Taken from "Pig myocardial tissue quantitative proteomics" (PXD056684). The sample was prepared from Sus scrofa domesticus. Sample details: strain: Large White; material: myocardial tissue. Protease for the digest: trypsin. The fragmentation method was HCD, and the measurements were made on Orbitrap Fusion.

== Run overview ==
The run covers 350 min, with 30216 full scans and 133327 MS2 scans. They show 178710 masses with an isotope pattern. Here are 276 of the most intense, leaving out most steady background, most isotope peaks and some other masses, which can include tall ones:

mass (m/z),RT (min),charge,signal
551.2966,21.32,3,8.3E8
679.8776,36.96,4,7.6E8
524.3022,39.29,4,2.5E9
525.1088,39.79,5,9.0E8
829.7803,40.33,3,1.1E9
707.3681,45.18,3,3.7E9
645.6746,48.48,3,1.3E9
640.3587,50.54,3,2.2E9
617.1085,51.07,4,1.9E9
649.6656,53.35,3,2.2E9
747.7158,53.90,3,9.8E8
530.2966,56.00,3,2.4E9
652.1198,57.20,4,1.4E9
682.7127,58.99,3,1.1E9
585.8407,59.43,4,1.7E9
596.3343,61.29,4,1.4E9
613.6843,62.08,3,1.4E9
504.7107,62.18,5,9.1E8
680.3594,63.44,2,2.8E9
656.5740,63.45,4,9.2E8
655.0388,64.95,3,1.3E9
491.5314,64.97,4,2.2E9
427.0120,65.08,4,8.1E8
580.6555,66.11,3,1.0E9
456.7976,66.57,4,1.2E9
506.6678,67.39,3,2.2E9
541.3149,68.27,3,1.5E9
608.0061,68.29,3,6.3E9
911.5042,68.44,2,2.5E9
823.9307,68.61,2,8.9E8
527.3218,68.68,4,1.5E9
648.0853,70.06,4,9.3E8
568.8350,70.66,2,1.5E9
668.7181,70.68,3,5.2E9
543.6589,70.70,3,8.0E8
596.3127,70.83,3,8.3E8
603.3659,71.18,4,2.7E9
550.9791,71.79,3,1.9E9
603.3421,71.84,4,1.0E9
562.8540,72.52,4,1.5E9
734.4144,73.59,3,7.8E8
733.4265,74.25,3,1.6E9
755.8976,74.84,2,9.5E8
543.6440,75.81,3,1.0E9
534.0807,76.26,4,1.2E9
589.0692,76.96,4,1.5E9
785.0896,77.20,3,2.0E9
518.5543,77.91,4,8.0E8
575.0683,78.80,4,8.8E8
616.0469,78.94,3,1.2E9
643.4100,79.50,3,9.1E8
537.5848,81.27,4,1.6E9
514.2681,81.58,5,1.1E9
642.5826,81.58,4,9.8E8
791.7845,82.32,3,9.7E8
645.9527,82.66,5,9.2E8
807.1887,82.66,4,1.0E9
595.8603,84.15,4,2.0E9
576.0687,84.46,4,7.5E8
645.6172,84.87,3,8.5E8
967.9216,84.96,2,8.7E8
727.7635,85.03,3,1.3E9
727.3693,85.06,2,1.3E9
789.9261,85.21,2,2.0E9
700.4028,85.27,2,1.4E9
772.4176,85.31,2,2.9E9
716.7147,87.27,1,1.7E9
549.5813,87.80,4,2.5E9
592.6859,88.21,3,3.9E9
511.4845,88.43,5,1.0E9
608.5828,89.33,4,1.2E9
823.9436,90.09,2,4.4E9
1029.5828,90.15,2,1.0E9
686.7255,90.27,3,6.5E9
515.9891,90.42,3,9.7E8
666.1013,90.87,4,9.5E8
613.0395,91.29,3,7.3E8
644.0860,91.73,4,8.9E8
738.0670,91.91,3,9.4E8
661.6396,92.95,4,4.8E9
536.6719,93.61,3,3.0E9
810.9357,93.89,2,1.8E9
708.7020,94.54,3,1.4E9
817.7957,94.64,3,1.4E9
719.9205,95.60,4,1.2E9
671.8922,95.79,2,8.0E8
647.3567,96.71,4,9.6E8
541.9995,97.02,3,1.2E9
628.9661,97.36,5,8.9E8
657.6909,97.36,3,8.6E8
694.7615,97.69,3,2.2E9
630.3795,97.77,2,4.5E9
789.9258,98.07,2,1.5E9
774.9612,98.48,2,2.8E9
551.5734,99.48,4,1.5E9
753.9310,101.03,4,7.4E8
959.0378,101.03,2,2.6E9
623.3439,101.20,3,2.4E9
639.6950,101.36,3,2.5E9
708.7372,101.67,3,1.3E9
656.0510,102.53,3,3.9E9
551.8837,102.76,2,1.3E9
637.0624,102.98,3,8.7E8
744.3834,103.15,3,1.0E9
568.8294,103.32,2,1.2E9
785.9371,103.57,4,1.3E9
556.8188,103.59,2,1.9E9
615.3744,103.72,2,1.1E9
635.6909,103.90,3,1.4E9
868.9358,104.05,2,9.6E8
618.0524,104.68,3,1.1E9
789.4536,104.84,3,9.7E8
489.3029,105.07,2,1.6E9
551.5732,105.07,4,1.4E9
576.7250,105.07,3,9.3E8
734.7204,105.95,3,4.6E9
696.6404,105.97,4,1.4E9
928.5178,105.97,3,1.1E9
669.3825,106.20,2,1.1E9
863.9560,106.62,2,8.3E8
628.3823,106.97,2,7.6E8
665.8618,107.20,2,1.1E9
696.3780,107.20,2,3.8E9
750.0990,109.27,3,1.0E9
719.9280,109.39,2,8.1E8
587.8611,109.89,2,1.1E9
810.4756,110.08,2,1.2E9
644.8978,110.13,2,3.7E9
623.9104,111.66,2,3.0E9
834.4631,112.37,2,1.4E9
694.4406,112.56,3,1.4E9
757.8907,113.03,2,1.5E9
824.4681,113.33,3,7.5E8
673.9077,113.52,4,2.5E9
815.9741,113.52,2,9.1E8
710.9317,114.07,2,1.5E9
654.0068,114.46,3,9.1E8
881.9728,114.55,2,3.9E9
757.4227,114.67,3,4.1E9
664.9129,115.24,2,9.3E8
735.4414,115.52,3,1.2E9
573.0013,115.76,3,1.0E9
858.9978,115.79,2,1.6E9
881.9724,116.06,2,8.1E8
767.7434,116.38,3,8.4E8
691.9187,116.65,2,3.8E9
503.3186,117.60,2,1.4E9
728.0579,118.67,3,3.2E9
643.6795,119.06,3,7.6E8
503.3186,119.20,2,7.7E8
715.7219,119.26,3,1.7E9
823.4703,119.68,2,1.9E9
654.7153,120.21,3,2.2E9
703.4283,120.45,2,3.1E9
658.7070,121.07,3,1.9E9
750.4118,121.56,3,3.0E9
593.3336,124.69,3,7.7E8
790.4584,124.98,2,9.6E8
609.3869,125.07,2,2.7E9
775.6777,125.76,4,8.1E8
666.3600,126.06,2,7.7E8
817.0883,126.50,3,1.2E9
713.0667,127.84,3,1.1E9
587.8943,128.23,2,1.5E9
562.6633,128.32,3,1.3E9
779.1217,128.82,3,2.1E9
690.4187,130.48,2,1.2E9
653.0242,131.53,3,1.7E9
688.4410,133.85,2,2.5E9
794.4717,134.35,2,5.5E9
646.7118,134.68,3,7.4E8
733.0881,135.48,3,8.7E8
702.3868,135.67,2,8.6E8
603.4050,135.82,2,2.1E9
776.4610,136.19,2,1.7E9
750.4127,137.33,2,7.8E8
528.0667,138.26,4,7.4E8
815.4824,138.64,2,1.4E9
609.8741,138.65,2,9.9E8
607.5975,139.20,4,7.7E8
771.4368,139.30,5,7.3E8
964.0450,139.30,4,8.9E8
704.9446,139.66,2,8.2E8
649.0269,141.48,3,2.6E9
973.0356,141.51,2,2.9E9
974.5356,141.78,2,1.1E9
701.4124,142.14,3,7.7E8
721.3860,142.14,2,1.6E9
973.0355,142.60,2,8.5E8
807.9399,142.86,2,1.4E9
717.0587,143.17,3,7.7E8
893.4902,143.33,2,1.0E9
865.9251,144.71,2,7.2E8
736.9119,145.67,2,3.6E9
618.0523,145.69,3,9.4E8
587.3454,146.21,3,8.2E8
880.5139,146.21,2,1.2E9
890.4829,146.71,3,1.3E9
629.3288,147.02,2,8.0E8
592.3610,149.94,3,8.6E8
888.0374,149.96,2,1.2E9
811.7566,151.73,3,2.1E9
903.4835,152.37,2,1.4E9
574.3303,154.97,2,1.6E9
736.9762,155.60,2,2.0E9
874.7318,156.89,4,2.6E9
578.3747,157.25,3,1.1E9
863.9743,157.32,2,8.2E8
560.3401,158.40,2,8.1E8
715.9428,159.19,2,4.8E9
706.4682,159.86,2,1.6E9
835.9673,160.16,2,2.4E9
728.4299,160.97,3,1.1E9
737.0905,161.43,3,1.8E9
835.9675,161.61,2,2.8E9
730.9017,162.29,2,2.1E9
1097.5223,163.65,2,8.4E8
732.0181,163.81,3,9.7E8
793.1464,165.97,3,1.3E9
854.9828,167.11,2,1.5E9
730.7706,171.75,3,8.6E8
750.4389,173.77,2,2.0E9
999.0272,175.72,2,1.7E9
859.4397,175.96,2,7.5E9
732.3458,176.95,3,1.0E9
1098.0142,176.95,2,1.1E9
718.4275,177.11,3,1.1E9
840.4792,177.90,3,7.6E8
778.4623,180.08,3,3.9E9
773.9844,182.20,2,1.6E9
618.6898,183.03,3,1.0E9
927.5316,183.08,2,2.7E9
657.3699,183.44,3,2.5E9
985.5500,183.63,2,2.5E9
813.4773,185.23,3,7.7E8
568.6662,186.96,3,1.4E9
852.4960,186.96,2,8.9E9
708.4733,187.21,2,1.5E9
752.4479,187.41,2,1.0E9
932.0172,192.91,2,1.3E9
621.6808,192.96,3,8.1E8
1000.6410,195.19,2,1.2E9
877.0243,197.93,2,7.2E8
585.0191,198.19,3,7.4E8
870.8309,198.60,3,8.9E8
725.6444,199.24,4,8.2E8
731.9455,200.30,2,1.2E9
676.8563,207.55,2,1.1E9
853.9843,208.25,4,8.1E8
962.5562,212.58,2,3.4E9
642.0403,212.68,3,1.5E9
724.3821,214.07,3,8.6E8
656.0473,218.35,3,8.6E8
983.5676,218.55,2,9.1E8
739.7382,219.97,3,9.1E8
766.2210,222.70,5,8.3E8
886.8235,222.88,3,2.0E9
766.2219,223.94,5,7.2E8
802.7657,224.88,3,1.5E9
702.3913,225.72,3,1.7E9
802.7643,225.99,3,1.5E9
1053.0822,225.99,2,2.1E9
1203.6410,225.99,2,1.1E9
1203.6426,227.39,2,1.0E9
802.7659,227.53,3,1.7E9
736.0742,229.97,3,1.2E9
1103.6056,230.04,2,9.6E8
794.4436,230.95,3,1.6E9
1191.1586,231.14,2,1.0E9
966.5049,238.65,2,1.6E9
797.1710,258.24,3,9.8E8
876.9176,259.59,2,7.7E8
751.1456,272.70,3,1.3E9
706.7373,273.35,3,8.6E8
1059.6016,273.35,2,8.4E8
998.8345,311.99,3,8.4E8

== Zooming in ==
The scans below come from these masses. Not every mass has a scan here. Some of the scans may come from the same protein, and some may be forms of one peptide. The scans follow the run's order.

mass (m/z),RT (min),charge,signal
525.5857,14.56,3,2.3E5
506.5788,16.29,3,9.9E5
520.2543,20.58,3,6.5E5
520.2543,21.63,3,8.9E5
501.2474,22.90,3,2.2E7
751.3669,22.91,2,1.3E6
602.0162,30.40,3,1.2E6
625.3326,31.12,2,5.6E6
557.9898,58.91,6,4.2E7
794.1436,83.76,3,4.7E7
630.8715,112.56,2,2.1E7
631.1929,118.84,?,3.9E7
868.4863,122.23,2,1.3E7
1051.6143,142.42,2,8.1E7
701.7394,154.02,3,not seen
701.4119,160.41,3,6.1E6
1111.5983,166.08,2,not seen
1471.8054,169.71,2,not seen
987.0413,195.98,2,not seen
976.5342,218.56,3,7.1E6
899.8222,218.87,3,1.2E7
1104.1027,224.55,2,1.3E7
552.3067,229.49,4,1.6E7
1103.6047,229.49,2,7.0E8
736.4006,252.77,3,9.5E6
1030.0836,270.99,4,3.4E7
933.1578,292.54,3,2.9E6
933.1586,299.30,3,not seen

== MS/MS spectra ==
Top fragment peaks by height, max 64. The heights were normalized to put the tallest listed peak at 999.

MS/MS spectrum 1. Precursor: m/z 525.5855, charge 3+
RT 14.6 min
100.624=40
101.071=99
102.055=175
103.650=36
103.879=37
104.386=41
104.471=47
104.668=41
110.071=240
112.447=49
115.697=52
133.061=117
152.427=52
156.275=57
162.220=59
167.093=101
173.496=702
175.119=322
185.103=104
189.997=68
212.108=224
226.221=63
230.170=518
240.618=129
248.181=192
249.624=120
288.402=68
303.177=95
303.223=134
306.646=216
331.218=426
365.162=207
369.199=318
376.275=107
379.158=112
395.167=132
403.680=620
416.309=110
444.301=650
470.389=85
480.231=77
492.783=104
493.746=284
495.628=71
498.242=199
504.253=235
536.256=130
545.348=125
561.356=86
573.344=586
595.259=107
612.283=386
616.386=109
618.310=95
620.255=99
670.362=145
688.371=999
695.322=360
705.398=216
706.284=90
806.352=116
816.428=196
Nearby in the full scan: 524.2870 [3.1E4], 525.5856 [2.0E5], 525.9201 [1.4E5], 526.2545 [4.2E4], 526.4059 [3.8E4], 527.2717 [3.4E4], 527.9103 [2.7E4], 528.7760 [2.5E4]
Identified fragments: 175.12 y1 +R | 369.20 y2 +H[Carbamidomethyl] | 185.10 y2^2+ | 498.24 y3 +E | 249.62 y3^2+ | 612.28 y4 +N | 306.65 y4^2+ | 331.22 b1 +[TMT6plex]-T | 444.30 b2 +L | 573.34 b3 +E | 688.37 b4 +D | 816.43 b5 +Q | 480.23 y3-18 | 240.62 y3-18^2+ | 595.26 y4-17 | 695.32 y5-64 | 670.36 b4-18 | 303.22 a1 | 416.31 a2 | 545.35 a3 | 504.25 prec-64^3+ | 101.07 Imm-Q | 102.06 Imm-E | 110.07 Imm-H | 230.17 whole tag
First choice: [TMT6plex]-TLEDQM[Oxidation]NEH[Carbamidomethyl]R
Match confidence: highly likely, 90%

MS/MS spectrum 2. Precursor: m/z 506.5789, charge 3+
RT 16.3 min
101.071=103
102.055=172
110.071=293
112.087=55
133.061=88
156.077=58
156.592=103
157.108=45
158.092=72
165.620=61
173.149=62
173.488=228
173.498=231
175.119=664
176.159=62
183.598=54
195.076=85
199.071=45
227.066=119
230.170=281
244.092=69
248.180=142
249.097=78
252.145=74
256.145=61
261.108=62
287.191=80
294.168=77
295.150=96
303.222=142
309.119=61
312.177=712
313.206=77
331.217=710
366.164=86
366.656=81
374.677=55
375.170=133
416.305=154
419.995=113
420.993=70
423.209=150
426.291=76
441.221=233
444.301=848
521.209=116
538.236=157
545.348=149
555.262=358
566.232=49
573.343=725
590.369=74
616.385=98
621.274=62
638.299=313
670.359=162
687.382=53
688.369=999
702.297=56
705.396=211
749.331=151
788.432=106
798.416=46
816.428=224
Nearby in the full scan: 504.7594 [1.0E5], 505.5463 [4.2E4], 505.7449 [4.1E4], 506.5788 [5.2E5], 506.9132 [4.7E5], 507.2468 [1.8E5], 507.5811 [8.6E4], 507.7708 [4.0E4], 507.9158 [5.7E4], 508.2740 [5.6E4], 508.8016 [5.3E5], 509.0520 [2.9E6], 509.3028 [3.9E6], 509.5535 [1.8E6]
Relative to scan 1, this peptide measures about 57.02 Da lighter. The peaks in common include scan 1's b1, b2, b3, b4, b5 and y1. Shifted by that mass, divided by the ion's charge: that scan's y2 to 312.18, y2^2+ to 156.59, y3 to 441.22, y4 to 555.26.
Identified fragments: 175.12 y1 +R | 312.18 y2 +H | 156.59 y2^2+ | 441.22 y3 +E | 555.26 y4 +N | 702.30 y5 +M[Oxidation] | 331.22 b1 +[TMT6plex]-T | 444.30 b2 +L | 573.34 b3 +E | 688.37 b4 +D | 816.43 b5 +Q | 157.11 y1-18 | 158.09 y1-17 | 294.17 y2-18 | 295.15 y2-17 | 423.21 y3-18 | 538.24 y4-17 | 638.30 y5-64 | 426.29 b2-18 | 670.36 b4-18 | 798.42 b5-18 | 303.22 a1 | 416.31 a2 | 545.35 a3 | 788.43 a5 | 244.09 DQ internal | 101.07 Imm-Q | 102.06 Imm-E | 110.07 Imm-H | 112.09 Imm-R-17 | 230.17 whole tag
First choice: [TMT6plex]-TLEDQM[Oxidation]NEHR
Match confidence: almost certain, 99%

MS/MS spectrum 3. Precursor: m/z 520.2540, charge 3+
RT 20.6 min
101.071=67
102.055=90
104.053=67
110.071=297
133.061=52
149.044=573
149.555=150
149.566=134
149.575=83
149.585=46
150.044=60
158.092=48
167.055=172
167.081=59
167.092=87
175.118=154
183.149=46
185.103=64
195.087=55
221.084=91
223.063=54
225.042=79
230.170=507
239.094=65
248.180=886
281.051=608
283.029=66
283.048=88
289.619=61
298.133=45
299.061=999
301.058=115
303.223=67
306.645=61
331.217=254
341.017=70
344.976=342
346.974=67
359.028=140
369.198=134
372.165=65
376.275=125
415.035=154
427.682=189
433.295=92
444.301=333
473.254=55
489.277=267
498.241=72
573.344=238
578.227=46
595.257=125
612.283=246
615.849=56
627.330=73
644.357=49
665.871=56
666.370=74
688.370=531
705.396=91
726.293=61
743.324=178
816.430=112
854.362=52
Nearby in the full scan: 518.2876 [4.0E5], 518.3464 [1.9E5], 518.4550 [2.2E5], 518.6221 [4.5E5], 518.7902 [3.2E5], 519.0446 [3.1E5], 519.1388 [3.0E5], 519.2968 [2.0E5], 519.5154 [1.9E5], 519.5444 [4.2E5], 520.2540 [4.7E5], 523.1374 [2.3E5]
Against scan 1, the neutral mass is about 15.99 Da lighter. The peaks in common include scan 1's b4, b5, y1, y2, y2^2+, y3, y4 and y4^2+.
Identified fragments: 175.12 y1 +R | 369.20 y2 +H[Carbamidomethyl] | 185.10 y2^2+ | 498.24 y3 +E | 612.28 y4 +N | 306.65 y4^2+ | 743.32 y5 +M | 372.17 y5^2+ | 331.22 b1 +[TMT6plex]-T | 444.30 b2 +L | 573.34 b3 +E | 688.37 b4 +D | 816.43 b5 +Q | 158.09 y1-17 | 595.26 y4-17 | 298.13 y4-17^2+ | 726.29 y5-17 | 854.36 y6-17 | 427.68 y6-17^2+ | 303.22 a1 | 101.07 Imm-Q | 102.06 Imm-E | 104.05 Imm-M | 110.07 Imm-H | 230.17 whole tag
First choice: [TMT6plex]-TLEDQMNEH[Carbamidomethyl]R
Match confidence: highly likely, 90%

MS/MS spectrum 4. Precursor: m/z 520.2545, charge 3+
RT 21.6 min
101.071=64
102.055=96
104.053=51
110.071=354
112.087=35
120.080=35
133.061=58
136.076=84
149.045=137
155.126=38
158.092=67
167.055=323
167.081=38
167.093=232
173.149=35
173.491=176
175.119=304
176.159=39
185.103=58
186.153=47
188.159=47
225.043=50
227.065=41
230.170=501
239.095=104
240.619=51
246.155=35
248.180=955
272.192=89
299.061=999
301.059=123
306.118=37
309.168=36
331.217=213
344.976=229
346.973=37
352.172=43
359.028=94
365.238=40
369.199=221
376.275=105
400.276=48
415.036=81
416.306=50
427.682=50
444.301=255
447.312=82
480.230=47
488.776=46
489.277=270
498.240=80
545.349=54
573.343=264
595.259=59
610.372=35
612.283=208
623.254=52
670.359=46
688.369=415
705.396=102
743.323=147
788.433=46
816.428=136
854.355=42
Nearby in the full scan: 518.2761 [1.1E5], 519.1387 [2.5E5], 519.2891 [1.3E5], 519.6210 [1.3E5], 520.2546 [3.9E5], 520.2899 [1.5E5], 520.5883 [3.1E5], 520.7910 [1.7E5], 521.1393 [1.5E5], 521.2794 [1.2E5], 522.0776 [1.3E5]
Same precursor as scan 3. Shared peaks include scan 3's b4, b5, y1, y2, y2^2+, y3, y4 and y5.
Identified fragments: 175.12 y1 +R | 369.20 y2 +H[Carbamidomethyl] | 185.10 y2^2+ | 498.24 y3 +E | 612.28 y4 +N | 743.32 y5 +M | 331.22 b1 +[TMT6plex]-T | 444.30 b2 +L | 573.34 b3 +E | 688.37 b4 +D | 816.43 b5 +Q | 158.09 y1-17 | 352.17 y2-17 | 480.23 y3-18 | 240.62 y3-18^2+ | 595.26 y4-17 | 854.36 y6-17 | 427.68 y6-17^2+ | 670.36 b4-18 | 416.31 a2 | 545.35 a3 | 788.43 a5 | 101.07 Imm-Q | 102.06 Imm-E | 104.05 Imm-M | 110.07 Imm-H | 112.09 Imm-R-17 | 230.17 whole tag
First choice: [TMT6plex]-TLEDQMNEH[Carbamidomethyl]R
Match confidence: highly likely, 90%

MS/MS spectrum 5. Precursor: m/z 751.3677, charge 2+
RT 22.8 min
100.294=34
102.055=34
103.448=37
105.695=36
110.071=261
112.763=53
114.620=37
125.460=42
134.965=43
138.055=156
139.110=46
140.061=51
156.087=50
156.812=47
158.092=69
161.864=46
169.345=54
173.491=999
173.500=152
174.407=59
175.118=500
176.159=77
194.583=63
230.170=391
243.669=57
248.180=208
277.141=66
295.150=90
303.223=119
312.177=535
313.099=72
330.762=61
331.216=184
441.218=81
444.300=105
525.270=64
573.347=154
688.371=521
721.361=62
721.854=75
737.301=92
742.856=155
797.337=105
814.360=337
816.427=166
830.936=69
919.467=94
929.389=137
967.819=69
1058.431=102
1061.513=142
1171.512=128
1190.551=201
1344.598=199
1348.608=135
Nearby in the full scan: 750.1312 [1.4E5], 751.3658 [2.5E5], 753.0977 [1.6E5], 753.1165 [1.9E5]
Against scan 3, this peptide measures about 57.02 Da lighter. The peaks in common include scan 3's b1, b2, b3, b4, b5 and y1. Moved by the same mass: scan 3's y2 to 312.18, y3 to 441.22.
Identified fragments: 175.12 y1 +R | 312.18 y2 +H | 441.22 y3 +E | 814.36 y6 +QMN | 929.39 y7 +D | 1058.43 y8 +E | 1171.51 y9 +L | 331.22 b1 +[TMT6plex]-T | 444.30 b2 +L | 573.35 b3 +E | 688.37 b4 +D | 816.43 b5 +Q | 1061.51 b7 +MN | 1190.55 b8 +E | 158.09 y1-17 | 295.15 y2-17 | 797.34 y6-17 | 303.22 a1 | 742.86 prec-17^2+ | 102.06 Imm-E | 110.07 Imm-H | 230.17 whole tag
First choice: [TMT6plex]-TLEDQMNEHR
Match confidence: almost certain, 99%

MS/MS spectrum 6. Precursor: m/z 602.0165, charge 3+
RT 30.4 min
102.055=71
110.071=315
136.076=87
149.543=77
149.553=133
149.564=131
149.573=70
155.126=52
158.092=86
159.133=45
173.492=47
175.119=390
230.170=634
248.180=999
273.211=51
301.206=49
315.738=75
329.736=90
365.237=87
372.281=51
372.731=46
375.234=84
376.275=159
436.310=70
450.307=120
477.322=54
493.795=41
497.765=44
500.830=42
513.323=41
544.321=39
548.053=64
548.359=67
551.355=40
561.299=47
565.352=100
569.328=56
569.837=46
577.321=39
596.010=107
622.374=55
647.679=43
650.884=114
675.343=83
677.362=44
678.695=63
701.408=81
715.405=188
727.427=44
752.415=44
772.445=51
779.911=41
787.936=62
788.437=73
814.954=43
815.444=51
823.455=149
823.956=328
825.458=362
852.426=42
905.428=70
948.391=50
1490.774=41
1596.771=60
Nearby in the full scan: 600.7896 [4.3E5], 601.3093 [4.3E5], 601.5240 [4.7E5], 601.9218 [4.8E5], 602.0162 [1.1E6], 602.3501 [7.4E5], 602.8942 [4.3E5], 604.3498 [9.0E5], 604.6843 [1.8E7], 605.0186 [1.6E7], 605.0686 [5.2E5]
Identified fragments: 175.12 y1 +R | 375.23 y3 +LS | 561.30 y5 +GE | 675.34 y6 +N | 905.43 y8 +TE | 752.42 y11^2+ +K[TMT6plex]LQ | 301.21 b1 +[TMT6plex]-A | 329.74 b2^2+ +K[TMT6plex] | 450.31 b4^2+ +LQ | 500.83 b5^2+ +T | 565.35 b6^2+ +E | 622.37 b7^2+ +N | 650.88 b8^2+ +G | 715.41 b9^2+ +E | 158.09 y1-17 | 273.21 a1 | 596.01 prec-18^3+ | 102.06 Imm-E | 230.17 whole tag
First choice: [TMT6plex]-AK[TMT6plex]LQTENGELSR
Match confidence: almost certain, 99%

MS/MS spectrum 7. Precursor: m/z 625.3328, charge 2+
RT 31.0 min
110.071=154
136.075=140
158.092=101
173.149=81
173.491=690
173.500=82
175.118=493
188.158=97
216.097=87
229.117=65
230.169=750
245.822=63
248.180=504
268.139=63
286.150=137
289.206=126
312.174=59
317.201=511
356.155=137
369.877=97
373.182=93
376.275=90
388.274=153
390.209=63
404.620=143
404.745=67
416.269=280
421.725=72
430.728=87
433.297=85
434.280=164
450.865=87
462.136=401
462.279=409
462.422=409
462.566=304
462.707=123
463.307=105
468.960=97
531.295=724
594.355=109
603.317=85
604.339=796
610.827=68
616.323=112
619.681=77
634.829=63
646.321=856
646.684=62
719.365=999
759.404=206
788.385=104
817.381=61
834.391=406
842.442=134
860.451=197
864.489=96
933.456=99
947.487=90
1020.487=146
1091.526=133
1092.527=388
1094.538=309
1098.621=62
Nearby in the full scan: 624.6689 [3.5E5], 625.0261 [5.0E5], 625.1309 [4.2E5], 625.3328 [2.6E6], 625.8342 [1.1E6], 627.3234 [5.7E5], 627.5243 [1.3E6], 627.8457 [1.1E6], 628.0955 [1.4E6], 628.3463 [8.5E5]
Identified fragments: 175.12 y1 +R | 390.21 y3 +SQ | 604.34 y5 +LT | 719.37 y6 +D | 834.39 y7 +N[Deamidated] | 933.46 y8 +V | 317.20 b1 +[TMT6plex]-S | 416.27 b2 +V | 531.30 b3 +N[Deamidated] | 646.32 b4 +D | 759.40 b5 +L | 860.45 b6 +T | 947.49 b7 +S | 158.09 y1-17 | 286.15 y2-17 | 373.18 y3-17 | 842.44 b6-18 | 289.21 a1 | 388.27 a2 | 616.32 prec-18^2+ | 216.10 SQ internal | 229.12 DL internal | 230.17 whole tag
First choice: [TMT6plex]-SVN[Deamidated]DLTSQR
Match confidence: almost certain, 99%

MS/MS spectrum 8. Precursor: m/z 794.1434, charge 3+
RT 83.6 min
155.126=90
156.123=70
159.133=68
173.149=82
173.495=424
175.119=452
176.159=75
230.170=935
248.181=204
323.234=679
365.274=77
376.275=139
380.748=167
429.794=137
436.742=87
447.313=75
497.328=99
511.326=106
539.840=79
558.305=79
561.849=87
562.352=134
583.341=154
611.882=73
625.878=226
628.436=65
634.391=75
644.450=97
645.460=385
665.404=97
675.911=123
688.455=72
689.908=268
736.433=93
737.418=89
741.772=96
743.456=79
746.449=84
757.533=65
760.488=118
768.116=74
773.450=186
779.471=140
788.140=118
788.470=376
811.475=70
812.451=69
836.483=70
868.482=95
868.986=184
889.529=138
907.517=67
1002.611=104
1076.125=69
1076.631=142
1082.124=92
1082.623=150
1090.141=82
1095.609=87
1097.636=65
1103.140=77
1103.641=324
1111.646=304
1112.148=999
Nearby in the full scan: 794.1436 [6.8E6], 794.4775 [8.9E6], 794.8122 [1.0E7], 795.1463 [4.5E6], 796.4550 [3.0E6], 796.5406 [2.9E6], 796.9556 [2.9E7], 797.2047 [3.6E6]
Identified fragments: 175.12 y1 +R | 645.46 y3 +LK[TMT6plex] | 323.23 y3^2+ | 760.49 y4 +D | 380.75 y4^2+ | 889.53 y5 +E | 1002.61 y6 +L | 812.45 y11^2+ | 868.99 y12^2+ +L | 644.45 b2 +[TMT6plex]-GK[TMT6plex] | 757.53 b3 +L | 429.79 b4^2+ +T | 511.33 b5^2+ +Y | 561.85 b6^2+ +T | 625.88 b7^2+ +Q | 689.91 b8^2+ +Q | 746.45 b9^2+ +L | 868.48 b11^2+ +ED | 628.44 y3-17 | 743.46 y4-17 | 788.14 prec-18^3+ | 788.47 prec-17^3+ | 230.17 whole tag
First choice: [TMT6plex]-GK[TMT6plex]LTYTQQLEDLK[TMT6plex]R
Match confidence: almost certain, 99%

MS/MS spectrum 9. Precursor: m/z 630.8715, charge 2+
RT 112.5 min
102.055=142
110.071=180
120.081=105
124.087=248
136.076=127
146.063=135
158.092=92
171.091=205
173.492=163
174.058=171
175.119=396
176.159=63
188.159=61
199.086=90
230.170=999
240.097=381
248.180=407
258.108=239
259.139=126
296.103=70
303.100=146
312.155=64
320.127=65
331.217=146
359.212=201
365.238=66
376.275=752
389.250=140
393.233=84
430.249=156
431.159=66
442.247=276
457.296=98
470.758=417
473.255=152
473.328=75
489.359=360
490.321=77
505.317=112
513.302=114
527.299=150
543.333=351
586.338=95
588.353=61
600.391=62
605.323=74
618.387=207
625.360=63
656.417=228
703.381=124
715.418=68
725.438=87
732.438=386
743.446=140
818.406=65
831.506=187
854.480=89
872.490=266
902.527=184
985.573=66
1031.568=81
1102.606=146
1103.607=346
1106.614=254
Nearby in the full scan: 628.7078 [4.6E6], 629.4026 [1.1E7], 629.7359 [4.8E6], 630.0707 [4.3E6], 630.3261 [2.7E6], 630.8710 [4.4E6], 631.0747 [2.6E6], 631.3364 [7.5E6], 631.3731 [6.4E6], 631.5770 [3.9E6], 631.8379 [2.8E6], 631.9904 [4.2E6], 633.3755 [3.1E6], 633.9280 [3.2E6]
Identified fragments: 175.12 y1 +R | 389.25 y3 +LT | 605.32 y5 +SQ[Deamidated] | 902.53 y8 +ALI | 359.21 b1 +[TMT6plex]-E | 430.25 b2 +A | 543.33 b3 +L | 656.42 b4 +I | 743.45 b5 +S | 872.49 b6 +Q[Deamidated] | 985.57 b7 +L | 158.09 y1-17 | 259.14 y2-17 | 725.44 b5-18 | 854.48 b6-18 | 331.22 a1 | 102.06 Imm-E | 230.17 whole tag
First choice: [TMT6plex]-EALISQ[Deamidated]LTR
Match confidence: almost certain, 99%

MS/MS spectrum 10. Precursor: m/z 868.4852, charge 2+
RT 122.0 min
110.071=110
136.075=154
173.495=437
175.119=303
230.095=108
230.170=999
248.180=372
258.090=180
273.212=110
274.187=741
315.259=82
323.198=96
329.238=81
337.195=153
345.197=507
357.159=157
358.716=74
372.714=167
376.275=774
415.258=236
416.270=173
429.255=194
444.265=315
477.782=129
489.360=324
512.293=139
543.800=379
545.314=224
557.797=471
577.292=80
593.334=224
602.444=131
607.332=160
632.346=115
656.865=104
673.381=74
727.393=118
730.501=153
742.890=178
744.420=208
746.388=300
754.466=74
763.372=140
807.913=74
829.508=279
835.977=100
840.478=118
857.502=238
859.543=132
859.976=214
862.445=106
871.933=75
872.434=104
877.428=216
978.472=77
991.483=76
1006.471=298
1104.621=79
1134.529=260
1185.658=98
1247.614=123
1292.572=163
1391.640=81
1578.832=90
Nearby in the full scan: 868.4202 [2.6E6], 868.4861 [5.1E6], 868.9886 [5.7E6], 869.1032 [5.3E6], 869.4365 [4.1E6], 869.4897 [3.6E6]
Identified fragments: 376.28 y1 +K[TMT6plex] | 489.36 y2 +I | 602.44 y3 +I | 730.50 y4 +Q | 859.54 y5 +E | 1104.62 y7 +NM | 345.20 b1 +[TMT6plex]-D | 444.27 b2 +V | 545.31 b3 +T | 632.35 b4 +S | 746.39 b5 +N | 877.43 b6 +M | 1006.47 b7 +E | 1134.53 b8 +Q | 1247.61 b9 +I | 416.27 a2 | 978.47 a7 | 859.98 prec-17^2+ | 230.17 whole tag
First choice: [TMT6plex]-DVTSNMEQIIK[TMT6plex]
Match confidence: almost certain, 99%

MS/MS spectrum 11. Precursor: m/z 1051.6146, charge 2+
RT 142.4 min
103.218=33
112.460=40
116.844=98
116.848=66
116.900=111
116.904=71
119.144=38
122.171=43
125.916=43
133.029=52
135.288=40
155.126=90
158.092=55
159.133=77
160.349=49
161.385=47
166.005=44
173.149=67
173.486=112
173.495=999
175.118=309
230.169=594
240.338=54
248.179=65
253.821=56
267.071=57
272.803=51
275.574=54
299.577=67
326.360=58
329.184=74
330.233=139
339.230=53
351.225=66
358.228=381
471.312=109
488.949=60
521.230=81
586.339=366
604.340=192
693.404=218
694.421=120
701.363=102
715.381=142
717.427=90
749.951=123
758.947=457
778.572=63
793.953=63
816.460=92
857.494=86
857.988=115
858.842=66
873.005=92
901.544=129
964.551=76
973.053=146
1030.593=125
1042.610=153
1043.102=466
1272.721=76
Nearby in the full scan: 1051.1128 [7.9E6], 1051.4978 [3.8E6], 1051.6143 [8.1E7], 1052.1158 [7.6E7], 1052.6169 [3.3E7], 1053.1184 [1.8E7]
Identified fragments: 175.12 y1 +R | 604.34 y5 | 717.43 y6 +I | 901.54 y8 +AL | 1030.59 y9 +E | 694.42 y10^2+ +K[TMT6plex] | 758.95 y11^2+ +E | 816.46 y12^2+ +D | 873.01 y13^2+ +L | 358.23 b1 +[TMT6plex]-Q | 471.31 b2 +L | 586.34 b3 +D | 715.38 b4 +E | 1272.72 b7 +K[TMT6plex]EA | 693.40 b8^2+ +L | 749.95 b9^2+ +I | 857.49 b11^2+ +SQ | 964.55 b13^2+ +LT | 158.09 y1-17 | 330.23 a1 | 1042.61 prec-18^2+ | 1043.10 prec-17^2+ | 329.18 ISQ internal | 230.17 whole tag | 857.99 b11^2+ M+1
First choice: [TMT6plex]-QLDEK[TMT6plex]EALISQLTR
Match confidence: almost certain, 99%

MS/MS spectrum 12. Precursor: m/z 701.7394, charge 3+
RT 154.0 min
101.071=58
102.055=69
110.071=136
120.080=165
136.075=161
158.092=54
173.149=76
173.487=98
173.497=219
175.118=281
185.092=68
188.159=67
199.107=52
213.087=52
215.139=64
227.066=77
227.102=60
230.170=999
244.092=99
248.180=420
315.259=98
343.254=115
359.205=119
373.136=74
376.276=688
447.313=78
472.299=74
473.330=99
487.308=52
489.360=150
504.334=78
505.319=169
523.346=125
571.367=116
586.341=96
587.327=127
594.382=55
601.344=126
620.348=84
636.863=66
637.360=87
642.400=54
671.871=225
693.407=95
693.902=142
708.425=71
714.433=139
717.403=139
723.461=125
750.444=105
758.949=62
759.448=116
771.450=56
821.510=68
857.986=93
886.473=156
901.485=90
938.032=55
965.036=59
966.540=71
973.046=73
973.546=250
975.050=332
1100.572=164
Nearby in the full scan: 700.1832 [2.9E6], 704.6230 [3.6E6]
Compared with scan 11, the neutral mass is about 0.98 Da heavier. The peaks in common include that scan's y1 and y11^2+. Moved by the same mass, divided by the ion's charge: scan 11's b2 to 472.30, b3 to 587.33, b8^2+ to 693.90, b9^2+ to 750.44, b11^2+ to 857.99.
Identified fragments: 175.12 y1 +R | 758.95 y11^2+ | 472.30 b2 +[TMT6plex]-Q[Deamidated]L | 587.33 b3 +D | 637.36 b7^2+ | 693.90 b8^2+ +L | 750.44 b9^2+ +I | 857.99 b11^2+ +SQ | 158.09 y1-17 | 586.34 y5-18 | 101.07 Imm-Q | 102.06 Imm-E | 230.17 whole tag
First choice: [TMT6plex]-Q[Deamidated]LDEK[TMT6plex]EALISQLTR
Match confidence: about even, 55%
Other possibilities: anything else (about even, 45%)

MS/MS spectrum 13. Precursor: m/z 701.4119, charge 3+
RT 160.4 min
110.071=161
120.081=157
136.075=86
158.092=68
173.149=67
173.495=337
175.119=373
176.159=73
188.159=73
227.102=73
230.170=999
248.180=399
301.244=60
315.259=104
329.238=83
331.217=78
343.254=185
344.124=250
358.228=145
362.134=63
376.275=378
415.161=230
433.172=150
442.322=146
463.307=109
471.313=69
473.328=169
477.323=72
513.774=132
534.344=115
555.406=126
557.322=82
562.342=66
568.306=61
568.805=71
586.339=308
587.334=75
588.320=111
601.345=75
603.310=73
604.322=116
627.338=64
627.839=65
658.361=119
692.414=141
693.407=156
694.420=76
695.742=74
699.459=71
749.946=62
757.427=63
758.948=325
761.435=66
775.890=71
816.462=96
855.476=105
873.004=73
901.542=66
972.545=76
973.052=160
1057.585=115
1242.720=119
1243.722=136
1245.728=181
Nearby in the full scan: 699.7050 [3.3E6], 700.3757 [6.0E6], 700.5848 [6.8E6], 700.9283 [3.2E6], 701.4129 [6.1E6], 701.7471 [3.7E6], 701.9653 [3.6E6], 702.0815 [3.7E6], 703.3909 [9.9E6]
The same neutral mass as scan 11, in a different charge state, but 18 min later. Recurring here: scan 11's b8^2+, b9^2+, y1, y8, y10^2+, y11^2+, y12^2+ and y13^2+.
Identified fragments: 175.12 y1 +R | 901.54 y8 | 694.42 y10^2+ +K[TMT6plex]E | 758.95 y11^2+ +E | 816.46 y12^2+ +D | 873.00 y13^2+ +L | 358.23 b1 +[TMT6plex]-Q | 471.31 b2 +L | 586.34 b3 +D | 601.35 b6^2+ +EK[TMT6plex]E | 693.41 b8^2+ +AL | 749.95 b9^2+ +I | 158.09 y1-17 | 695.74 prec-17^3+ | 230.17 whole tag
First choice: [TMT6plex]-QLDEK[TMT6plex]EALISQLTR
Match confidence: almost certain, 99%

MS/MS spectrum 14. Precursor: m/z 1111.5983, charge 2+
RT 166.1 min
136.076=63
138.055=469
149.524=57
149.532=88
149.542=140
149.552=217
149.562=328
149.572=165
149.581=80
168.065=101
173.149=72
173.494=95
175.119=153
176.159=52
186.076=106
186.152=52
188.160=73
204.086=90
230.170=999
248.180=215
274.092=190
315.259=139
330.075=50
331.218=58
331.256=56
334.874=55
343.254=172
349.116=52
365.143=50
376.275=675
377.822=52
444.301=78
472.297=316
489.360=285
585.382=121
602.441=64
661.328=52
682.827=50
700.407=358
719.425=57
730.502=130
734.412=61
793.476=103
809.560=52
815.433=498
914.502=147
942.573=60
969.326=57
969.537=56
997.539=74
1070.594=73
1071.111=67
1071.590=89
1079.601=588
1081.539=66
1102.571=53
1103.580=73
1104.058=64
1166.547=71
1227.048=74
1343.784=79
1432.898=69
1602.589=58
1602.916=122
Against scan 10, the neutral mass is about 486.23 Da heavier. The peaks in common include that scan's y1, y2, y3 and y4.
Identified fragments: 376.28 y1 +K[TMT6plex] | 489.36 y2 +I | 602.44 y3 +I | 730.50 y4 +Q | 343.25 b1 +[TMT6plex]-L | 472.30 b2 +E | 585.38 b3 +L | 700.41 b4 +D | 815.43 b5 +D | 914.50 b6 +V | 997.54 b7-18 | 315.26 a1 | 444.30 a2 | 1079.60 prec-64^2+ | 349.12 SNM[Oxidation] internal | 230.17 whole tag
First choice: [TMT6plex]-LELDDVTSNM[Oxidation]EQIIK[TMT6plex]
Match confidence: almost certain, 99%

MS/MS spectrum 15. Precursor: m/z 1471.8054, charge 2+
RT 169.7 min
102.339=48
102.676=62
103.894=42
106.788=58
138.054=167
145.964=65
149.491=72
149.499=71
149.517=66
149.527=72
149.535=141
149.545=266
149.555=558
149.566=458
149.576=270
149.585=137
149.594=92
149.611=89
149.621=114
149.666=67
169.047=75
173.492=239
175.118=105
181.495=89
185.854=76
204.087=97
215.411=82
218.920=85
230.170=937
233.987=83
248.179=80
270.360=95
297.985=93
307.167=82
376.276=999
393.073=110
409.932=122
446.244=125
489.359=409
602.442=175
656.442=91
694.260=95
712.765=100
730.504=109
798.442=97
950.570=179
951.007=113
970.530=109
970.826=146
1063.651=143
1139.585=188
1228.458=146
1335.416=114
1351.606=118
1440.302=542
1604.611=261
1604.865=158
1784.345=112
Relative to scan 14, the neutral mass is about 720.41 Da heavier. Recurring here: scan 14's y1, y2, y3 and y4. Shifted by that mass: that scan's b1 to 1063.65 (b5 here).
Identified fragments: 376.28 y1 +K[TMT6plex] | 489.36 y2 +I | 602.44 y3 +I | 730.50 y4 +Q | 446.24 b2 +[TMT6plex]-SE | 950.57 b4 +FK[TMT6plex] | 1063.65 b5 +L | 230.17 whole tag
First choice: [TMT6plex]-SEFK[TMT6plex]LELDDVTSNM[Oxidation]EQIIK[TMT6plex]
Match confidence: highly likely, 90%

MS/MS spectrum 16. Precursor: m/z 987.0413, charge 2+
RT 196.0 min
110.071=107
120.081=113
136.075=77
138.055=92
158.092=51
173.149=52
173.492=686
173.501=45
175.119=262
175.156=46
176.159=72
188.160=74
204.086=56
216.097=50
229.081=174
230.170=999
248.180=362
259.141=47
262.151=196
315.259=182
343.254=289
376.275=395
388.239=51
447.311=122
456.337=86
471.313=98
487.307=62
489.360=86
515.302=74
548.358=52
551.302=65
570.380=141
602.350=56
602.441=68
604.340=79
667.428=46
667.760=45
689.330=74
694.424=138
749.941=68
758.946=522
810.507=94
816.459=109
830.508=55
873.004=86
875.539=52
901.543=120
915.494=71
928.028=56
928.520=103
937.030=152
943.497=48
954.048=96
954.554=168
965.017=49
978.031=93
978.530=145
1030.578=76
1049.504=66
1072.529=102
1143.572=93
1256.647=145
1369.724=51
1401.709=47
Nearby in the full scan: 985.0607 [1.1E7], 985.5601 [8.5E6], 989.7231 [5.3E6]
Against scan 13, this peptide measures about 129.15 Da lighter. Shared peaks include scan 13's b2, y1 and y8.
Identified fragments: 175.12 y1 +R | 604.34 y5 | 830.51 y7 +LI | 901.54 y8 +A | 1030.58 y9 +E | 471.31 b2 +[TMT6plex]-QL | 943.50 b5 +DEK[Succinyl] | 1072.53 b6 +E | 1143.57 b7 +A | 1256.65 b8 +L | 1369.72 b9 +I | 158.09 y1-17 | 259.14 y2-17 | 915.49 a5 | 978.03 prec-18^2+ | 978.53 prec-17^2+ | 230.17 whole tag
First choice: [TMT6plex]-QLDEK[Succinyl]EALISQLTR
Match confidence: highly likely, 85%
Other possibilities: anything else (less likely, 15%)

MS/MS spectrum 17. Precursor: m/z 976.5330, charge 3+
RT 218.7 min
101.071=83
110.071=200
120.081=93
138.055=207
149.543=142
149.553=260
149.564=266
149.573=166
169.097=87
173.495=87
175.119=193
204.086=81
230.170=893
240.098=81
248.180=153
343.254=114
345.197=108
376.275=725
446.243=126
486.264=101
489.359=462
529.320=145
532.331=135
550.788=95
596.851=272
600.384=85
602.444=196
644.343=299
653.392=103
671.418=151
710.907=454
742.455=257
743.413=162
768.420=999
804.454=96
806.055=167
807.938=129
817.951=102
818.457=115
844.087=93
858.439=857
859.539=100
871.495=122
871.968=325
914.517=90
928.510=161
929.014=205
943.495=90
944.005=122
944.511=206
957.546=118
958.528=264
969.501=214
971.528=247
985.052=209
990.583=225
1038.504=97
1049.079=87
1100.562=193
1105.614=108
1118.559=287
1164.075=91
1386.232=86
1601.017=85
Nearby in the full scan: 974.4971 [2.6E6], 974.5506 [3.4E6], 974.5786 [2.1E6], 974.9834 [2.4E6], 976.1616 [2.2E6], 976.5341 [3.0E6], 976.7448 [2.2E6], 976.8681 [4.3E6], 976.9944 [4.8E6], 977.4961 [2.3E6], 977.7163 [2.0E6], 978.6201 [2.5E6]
Compared with scan 15, the neutral mass is about 15.02 Da lighter. The peaks in common include that scan's b2, y1, y2 and y3.
Identified fragments: 376.28 y1 +K[TMT6plex] | 489.36 y2 +I | 602.44 y3 +I | 859.54 y5 +EQ | 990.58 y6 +M | 1105.61 y7 +N[Deamidated] | 446.24 b2 +[TMT6plex]-SE | 532.33 b5^2+ +FK[TMT6plex]L | 596.85 b6^2+ +E | 653.39 b7^2+ +L | 710.91 b8^2+ +D | 768.42 b9^2+ +D | 817.95 b10^2+ +V | 969.50 b13^2+ +TSN[Deamidated] | 101.07 Imm-Q | 120.08 Imm-F | 230.17 whole tag | 818.46 b10^2+ M+1
First choice: [TMT6plex]-SEFK[TMT6plex]LELDDVTSN[Deamidated]MEQIIK[TMT6plex]
Match confidence: almost certain, 99%

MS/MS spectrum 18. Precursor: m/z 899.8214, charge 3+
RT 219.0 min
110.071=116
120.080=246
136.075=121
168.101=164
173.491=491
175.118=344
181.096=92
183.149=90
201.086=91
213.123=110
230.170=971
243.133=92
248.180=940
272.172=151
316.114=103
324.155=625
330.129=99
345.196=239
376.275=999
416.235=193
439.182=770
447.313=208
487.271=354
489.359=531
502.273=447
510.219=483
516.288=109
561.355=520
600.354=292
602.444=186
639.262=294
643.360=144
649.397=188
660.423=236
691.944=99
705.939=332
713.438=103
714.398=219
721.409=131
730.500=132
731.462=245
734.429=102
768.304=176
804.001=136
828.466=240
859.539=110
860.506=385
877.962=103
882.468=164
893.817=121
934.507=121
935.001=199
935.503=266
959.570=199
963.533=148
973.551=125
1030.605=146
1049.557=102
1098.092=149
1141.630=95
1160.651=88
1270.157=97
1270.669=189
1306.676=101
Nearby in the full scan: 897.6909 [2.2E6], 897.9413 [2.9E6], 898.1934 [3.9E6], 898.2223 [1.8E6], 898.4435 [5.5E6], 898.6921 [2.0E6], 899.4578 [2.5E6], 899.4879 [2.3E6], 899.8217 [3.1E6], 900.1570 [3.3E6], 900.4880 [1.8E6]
Relative to scan 17, the neutral mass is about 230.13 Da lighter. Shared peaks include that scan's y1, y2, y3 and y5.
Identified fragments: 376.28 y1 +K[TMT6plex] | 489.36 y2 +I | 602.44 y3 +I | 730.50 y4 +Q | 859.54 y5 +E | 721.41 b4 | 963.53 b6 +LE | 1306.68 b9 +LDD | 973.55 y6-17 | 893.82 prec-18^3+ | 120.08 Imm-F | 230.17 whole tag
First choice: SEFK[TMT6plex]LELDDVTSNMEQIIK[TMT6plex]
Match confidence: highly likely, 90%

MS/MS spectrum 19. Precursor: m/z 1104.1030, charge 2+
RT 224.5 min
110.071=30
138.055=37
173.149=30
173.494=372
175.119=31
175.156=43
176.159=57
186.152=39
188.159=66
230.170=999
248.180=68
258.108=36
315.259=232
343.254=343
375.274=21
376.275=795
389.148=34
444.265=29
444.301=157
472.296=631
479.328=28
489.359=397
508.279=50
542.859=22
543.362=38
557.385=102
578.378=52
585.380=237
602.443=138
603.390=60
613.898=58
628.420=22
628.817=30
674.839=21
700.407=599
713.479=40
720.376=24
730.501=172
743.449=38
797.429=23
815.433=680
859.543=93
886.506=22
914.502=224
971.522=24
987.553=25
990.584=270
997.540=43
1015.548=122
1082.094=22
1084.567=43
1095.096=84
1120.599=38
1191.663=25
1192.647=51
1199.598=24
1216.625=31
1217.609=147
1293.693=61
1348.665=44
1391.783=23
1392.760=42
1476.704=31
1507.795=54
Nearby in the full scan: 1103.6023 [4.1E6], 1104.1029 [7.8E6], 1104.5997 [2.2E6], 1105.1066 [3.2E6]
Against scan 17, the neutral mass is about 720.39 Da lighter. Recurring here: that scan's y1, y2, y3, y5 and y6.
Identified fragments: 376.28 y1 +K[TMT6plex] | 489.36 y2 +I | 602.44 y3 +I | 730.50 y4 +Q | 859.54 y5 +E | 990.58 y6 +M | 1192.65 y8 +SN[Deamidated] | 1293.69 y9 +T | 1392.76 y10 +V | 1507.80 y11 +D | 343.25 b1 +[TMT6plex]-L | 472.30 b2 +E | 585.38 b3 +L | 700.41 b4 +D | 815.43 b5 +D | 914.50 b6 +V | 1015.55 b7 +T | 1217.61 b9 +SN[Deamidated] | 713.48 y4-17 | 797.43 b5-18 | 997.54 b7-18 | 1084.57 b8-18 | 1199.60 b9-18 | 315.26 a1 | 444.30 a2 | 557.39 a3 | 886.51 a6 | 987.55 a7 | 1095.10 prec-18^2+ | 258.11 EQ internal | 389.15 MEQ internal | 230.17 whole tag
First choice: [TMT6plex]-LELDDVTSN[Deamidated]MEQIIK[TMT6plex]
Match confidence: highly likely, 90%

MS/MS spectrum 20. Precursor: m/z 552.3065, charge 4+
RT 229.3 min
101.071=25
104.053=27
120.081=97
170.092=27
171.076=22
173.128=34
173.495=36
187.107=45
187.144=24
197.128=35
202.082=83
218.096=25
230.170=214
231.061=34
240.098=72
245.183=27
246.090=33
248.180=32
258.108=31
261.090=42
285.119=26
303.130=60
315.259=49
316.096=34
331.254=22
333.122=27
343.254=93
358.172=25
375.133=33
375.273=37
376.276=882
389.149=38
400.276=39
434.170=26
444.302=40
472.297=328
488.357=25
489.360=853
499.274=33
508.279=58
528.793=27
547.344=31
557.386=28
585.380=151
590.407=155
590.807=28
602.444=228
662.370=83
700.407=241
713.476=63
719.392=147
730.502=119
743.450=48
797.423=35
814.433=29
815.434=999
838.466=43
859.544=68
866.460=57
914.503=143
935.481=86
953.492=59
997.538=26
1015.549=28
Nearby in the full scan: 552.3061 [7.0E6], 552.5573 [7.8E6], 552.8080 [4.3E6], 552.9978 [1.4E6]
Relative to scan 19, the neutral mass is about 0.99 Da lighter. Shared peaks include scan 19's b5, b6, b7, y1, y2, y3, y4 and y5.
Identified fragments: 376.28 y1 +K[TMT6plex] | 489.36 y2 +I | 245.18 y2^2+ | 602.44 y3 +I | 730.50 y4 +Q | 859.54 y5 +E | 343.25 b1 +[TMT6plex]-L | 472.30 b2 +E | 585.38 b3 +L | 700.41 b4 +D | 815.43 b5 +D | 914.50 b6 +V | 1015.55 b7 +T | 713.48 y4-17 | 797.42 b5-18 | 997.54 b7-18 | 315.26 a1 | 444.30 a2 | 557.39 a3 | 202.08 SN internal | 218.10 NM-28 internal | 231.06 DD internal | 240.10 EQ-18 internal | 246.09 NM internal | 258.11 EQ internal | 261.09 ME internal | 285.12 TSN-18 internal | 303.13 TSN internal | 333.12 SNM internal | 375.13 NME internal | 389.15 MEQ internal | 434.17 TSNM internal | 101.07 Imm-Q | 104.05 Imm-M | 230.17 whole tag
First choice: [TMT6plex]-LELDDVTSNMEQIIK[TMT6plex]
Match confidence: almost certain, 99%

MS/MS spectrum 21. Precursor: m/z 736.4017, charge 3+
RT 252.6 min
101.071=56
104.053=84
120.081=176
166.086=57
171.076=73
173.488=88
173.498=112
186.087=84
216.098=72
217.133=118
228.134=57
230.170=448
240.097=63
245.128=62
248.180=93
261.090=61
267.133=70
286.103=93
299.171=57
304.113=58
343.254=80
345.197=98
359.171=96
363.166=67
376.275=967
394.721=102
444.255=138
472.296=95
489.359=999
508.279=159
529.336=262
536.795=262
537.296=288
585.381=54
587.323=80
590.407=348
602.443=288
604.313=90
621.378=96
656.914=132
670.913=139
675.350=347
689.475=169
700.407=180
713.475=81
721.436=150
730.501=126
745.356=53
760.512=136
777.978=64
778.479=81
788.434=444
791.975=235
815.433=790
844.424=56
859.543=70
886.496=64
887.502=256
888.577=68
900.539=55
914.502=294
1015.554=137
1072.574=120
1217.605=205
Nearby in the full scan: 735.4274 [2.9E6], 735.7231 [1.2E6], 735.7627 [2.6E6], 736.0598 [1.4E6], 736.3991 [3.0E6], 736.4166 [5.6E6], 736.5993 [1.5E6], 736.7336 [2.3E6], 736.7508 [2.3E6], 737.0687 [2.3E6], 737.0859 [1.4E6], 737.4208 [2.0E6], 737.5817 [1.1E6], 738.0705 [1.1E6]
Same neutral mass as scan 19, at another charge, but 28 min later. Recurring here: that scan's b6, b7, b9, y1, y2, y3, y4 and y5.
Identified fragments: 376.28 y1 +K[TMT6plex] | 489.36 y2 +I | 602.44 y3 +I | 730.50 y4 +Q | 859.54 y5 +E | 343.25 b1 +[TMT6plex]-L | 472.30 b2 +E | 585.38 b3 +L | 700.41 b4 +D | 815.43 b5 +D | 914.50 b6 +V | 1015.55 b7 +T | 1217.61 b9 +SN[Deamidated] | 713.48 y4-17 | 261.09 ME internal | 286.10 TSN[Deamidated]-18 internal | 304.11 TSN[Deamidated] internal | 101.07 Imm-Q | 104.05 Imm-M | 230.17 whole tag
First choice: [TMT6plex]-LELDDVTSN[Deamidated]MEQIIK[TMT6plex]
Match confidence: highly likely, 95%

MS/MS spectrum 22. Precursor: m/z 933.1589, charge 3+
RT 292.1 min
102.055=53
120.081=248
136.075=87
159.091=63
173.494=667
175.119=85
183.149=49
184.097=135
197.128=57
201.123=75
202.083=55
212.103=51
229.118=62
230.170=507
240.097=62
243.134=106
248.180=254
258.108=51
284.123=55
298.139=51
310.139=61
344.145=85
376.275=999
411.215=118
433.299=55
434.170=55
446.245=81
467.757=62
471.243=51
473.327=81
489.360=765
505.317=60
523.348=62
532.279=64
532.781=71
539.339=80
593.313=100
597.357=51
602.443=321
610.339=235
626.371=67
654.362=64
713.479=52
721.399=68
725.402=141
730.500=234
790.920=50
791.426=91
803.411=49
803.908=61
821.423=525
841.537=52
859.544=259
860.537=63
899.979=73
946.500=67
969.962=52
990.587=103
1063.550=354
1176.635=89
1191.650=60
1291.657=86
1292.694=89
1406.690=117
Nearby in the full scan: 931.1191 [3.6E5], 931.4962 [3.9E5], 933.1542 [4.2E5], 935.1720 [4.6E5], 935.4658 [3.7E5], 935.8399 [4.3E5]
Against scan 18, this peptide measures about 100.01 Da heavier. Shared peaks include scan 18's y1, y2, y3, y4 and y5. Moved by the same mass: scan 18's b4 to 821.42, b6 to 1063.55, b9 to 1406.69.
Identified fragments: 376.28 y1 +K[TMT6plex] | 489.36 y2 +I | 602.44 y3 +I | 730.50 y4 +Q | 859.54 y5 +E | 990.59 y6 +M | 1191.65 y8 +SN | 446.25 b2 +[TMT6plex]-SE | 593.31 b3 +F | 821.42 b4 +K[Succinyl] | 411.22 b4^2+ | 467.76 b5^2+ +L | 1063.55 b6 +E | 532.28 b6^2+ | 1176.64 b7 +L | 1291.66 b8 +D | 1406.69 b9 +D | 803.91 b11^2+ +VT | 969.96 b14^2+ +SNM | 713.48 y4-17 | 841.54 y5-18 | 803.41 b4-18 | 201.12 VT internal | 202.08 SN internal | 229.12 LD internal | 240.10 EQ-18 internal | 243.13 LE internal | 258.11 EQ internal | 344.15 LDD internal | 434.17 TSNM internal | 471.24 K[Succinyl]LE internal | 102.06 Imm-E | 120.08 Imm-F | 230.17 whole tag | 532.78 b6^2+ M+1
First choice: [TMT6plex]-SEFK[Succinyl]LELDDVTSNMEQIIK[TMT6plex]
Match confidence: highly likely, 90%

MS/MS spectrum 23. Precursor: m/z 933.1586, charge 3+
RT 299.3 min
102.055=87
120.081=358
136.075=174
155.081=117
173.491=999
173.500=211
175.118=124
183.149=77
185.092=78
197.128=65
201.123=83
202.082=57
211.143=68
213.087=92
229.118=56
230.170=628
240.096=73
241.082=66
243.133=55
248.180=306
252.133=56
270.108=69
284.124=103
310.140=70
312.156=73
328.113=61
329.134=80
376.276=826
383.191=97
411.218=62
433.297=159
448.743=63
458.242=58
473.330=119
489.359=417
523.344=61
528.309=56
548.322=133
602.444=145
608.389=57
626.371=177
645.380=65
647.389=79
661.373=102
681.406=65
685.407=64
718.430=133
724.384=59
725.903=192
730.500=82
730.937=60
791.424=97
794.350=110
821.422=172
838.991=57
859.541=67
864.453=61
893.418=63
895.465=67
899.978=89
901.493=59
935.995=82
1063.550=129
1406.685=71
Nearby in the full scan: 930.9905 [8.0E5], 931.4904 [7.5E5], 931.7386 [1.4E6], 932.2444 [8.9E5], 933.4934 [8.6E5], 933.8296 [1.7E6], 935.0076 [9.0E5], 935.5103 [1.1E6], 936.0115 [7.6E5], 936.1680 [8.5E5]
Identified fragments: 376.28 y1 +K[TMT6plex] | 489.36 y2 +I | 602.44 y3 +I | 730.50 y4 +Q | 859.54 y5 +E | 821.42 b4 | 411.22 b4^2+ | 1063.55 b6 +LE | 1406.69 b9 +LDD | 102.06 Imm-E | 120.08 Imm-F | 230.17 whole tag
First choice: [TMT6plex]-SEFK[Succinyl]LELDDVTSNMEQIIK[TMT6plex]
Match confidence: about even, 40%
Other possibilities: anything else (about even, 60%)

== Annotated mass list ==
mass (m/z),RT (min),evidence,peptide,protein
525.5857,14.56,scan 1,[TMT6plex]-TLEDQM[Oxidation]NEH[Carbamidomethyl]R,MYH7
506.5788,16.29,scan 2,[TMT6plex]-TLEDQM[Oxidation]NEHR,MYH7
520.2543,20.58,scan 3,[TMT6plex]-TLEDQMNEH[Carbamidomethyl]R,MYH7
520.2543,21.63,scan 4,[TMT6plex]-TLEDQMNEH[Carbamidomethyl]R,MYH7
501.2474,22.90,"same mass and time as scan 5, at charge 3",[TMT6plex]-TLEDQMNEHR,MYH7
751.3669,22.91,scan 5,[TMT6plex]-TLEDQMNEHR,MYH7
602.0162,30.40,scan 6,[TMT6plex]-AK[TMT6plex]LQTENGELSR,MYH7
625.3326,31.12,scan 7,[TMT6plex]-SVN[Deamidated]DLTSQR,MYH7
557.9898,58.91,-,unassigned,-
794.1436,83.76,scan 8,[TMT6plex]-GK[TMT6plex]LTYTQQLEDLK[TMT6plex]R,MYH7
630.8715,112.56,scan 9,[TMT6plex]-EALISQ[Deamidated]LTR,MYH7
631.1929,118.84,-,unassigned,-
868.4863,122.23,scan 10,[TMT6plex]-DVTSNMEQIIK[TMT6plex],MYH7
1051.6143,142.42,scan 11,[TMT6plex]-QLDEK[TMT6plex]EALISQLTR,MYH7
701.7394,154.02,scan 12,[TMT6plex]-Q[Deamidated]LDEK[TMT6plex]EALISQLTR (uncertain),"MYH7, if the peptide is right"
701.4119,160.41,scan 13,[TMT6plex]-QLDEK[TMT6plex]EALISQLTR,MYH7
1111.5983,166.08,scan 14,[TMT6plex]-LELDDVTSNM[Oxidation]EQIIK[TMT6plex],MYH7
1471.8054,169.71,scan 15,[TMT6plex]-SEFK[TMT6plex]LELDDVTSNM[Oxidation]EQIIK[TMT6plex],MYH7
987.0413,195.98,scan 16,[TMT6plex]-QLDEK[Succinyl]EALISQLTR,MYH7
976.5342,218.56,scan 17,[TMT6plex]-SEFK[TMT6plex]LELDDVTSN[Deamidated]MEQIIK[TMT6plex],MYH7
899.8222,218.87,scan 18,SEFK[TMT6plex]LELDDVTSNMEQIIK[TMT6plex],MYH7
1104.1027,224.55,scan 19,[TMT6plex]-LELDDVTSN[Deamidated]MEQIIK[TMT6plex],MYH7
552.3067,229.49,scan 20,[TMT6plex]-LELDDVTSNMEQIIK[TMT6plex],MYH7
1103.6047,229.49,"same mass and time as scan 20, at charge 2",[TMT6plex]-LELDDVTSNMEQIIK[TMT6plex],MYH7
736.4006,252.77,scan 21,[TMT6plex]-LELDDVTSN[Deamidated]MEQIIK[TMT6plex],MYH7
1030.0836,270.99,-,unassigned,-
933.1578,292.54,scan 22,[TMT6plex]-SEFK[Succinyl]LELDDVTSNMEQIIK[TMT6plex],MYH7
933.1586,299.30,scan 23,[TMT6plex]-SEFK[Succinyl]LELDDVTSNMEQIIK[TMT6plex] (only a guess),"MYH7, if the peptide is right"

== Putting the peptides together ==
- Scans 1, 2, 3, 4, 5, 6, 7, 8, 9, 10, 11, 13, 14, 15, 16, 17, 18, 19, 20, 21 and 22: 9 peptides of Myosin-7 (MYH7, P79293). These scans cover residues 1222-1240, 1251-1260 and 1269-1317 of its 1935 residues. Scans 12 and 23 may belong here too.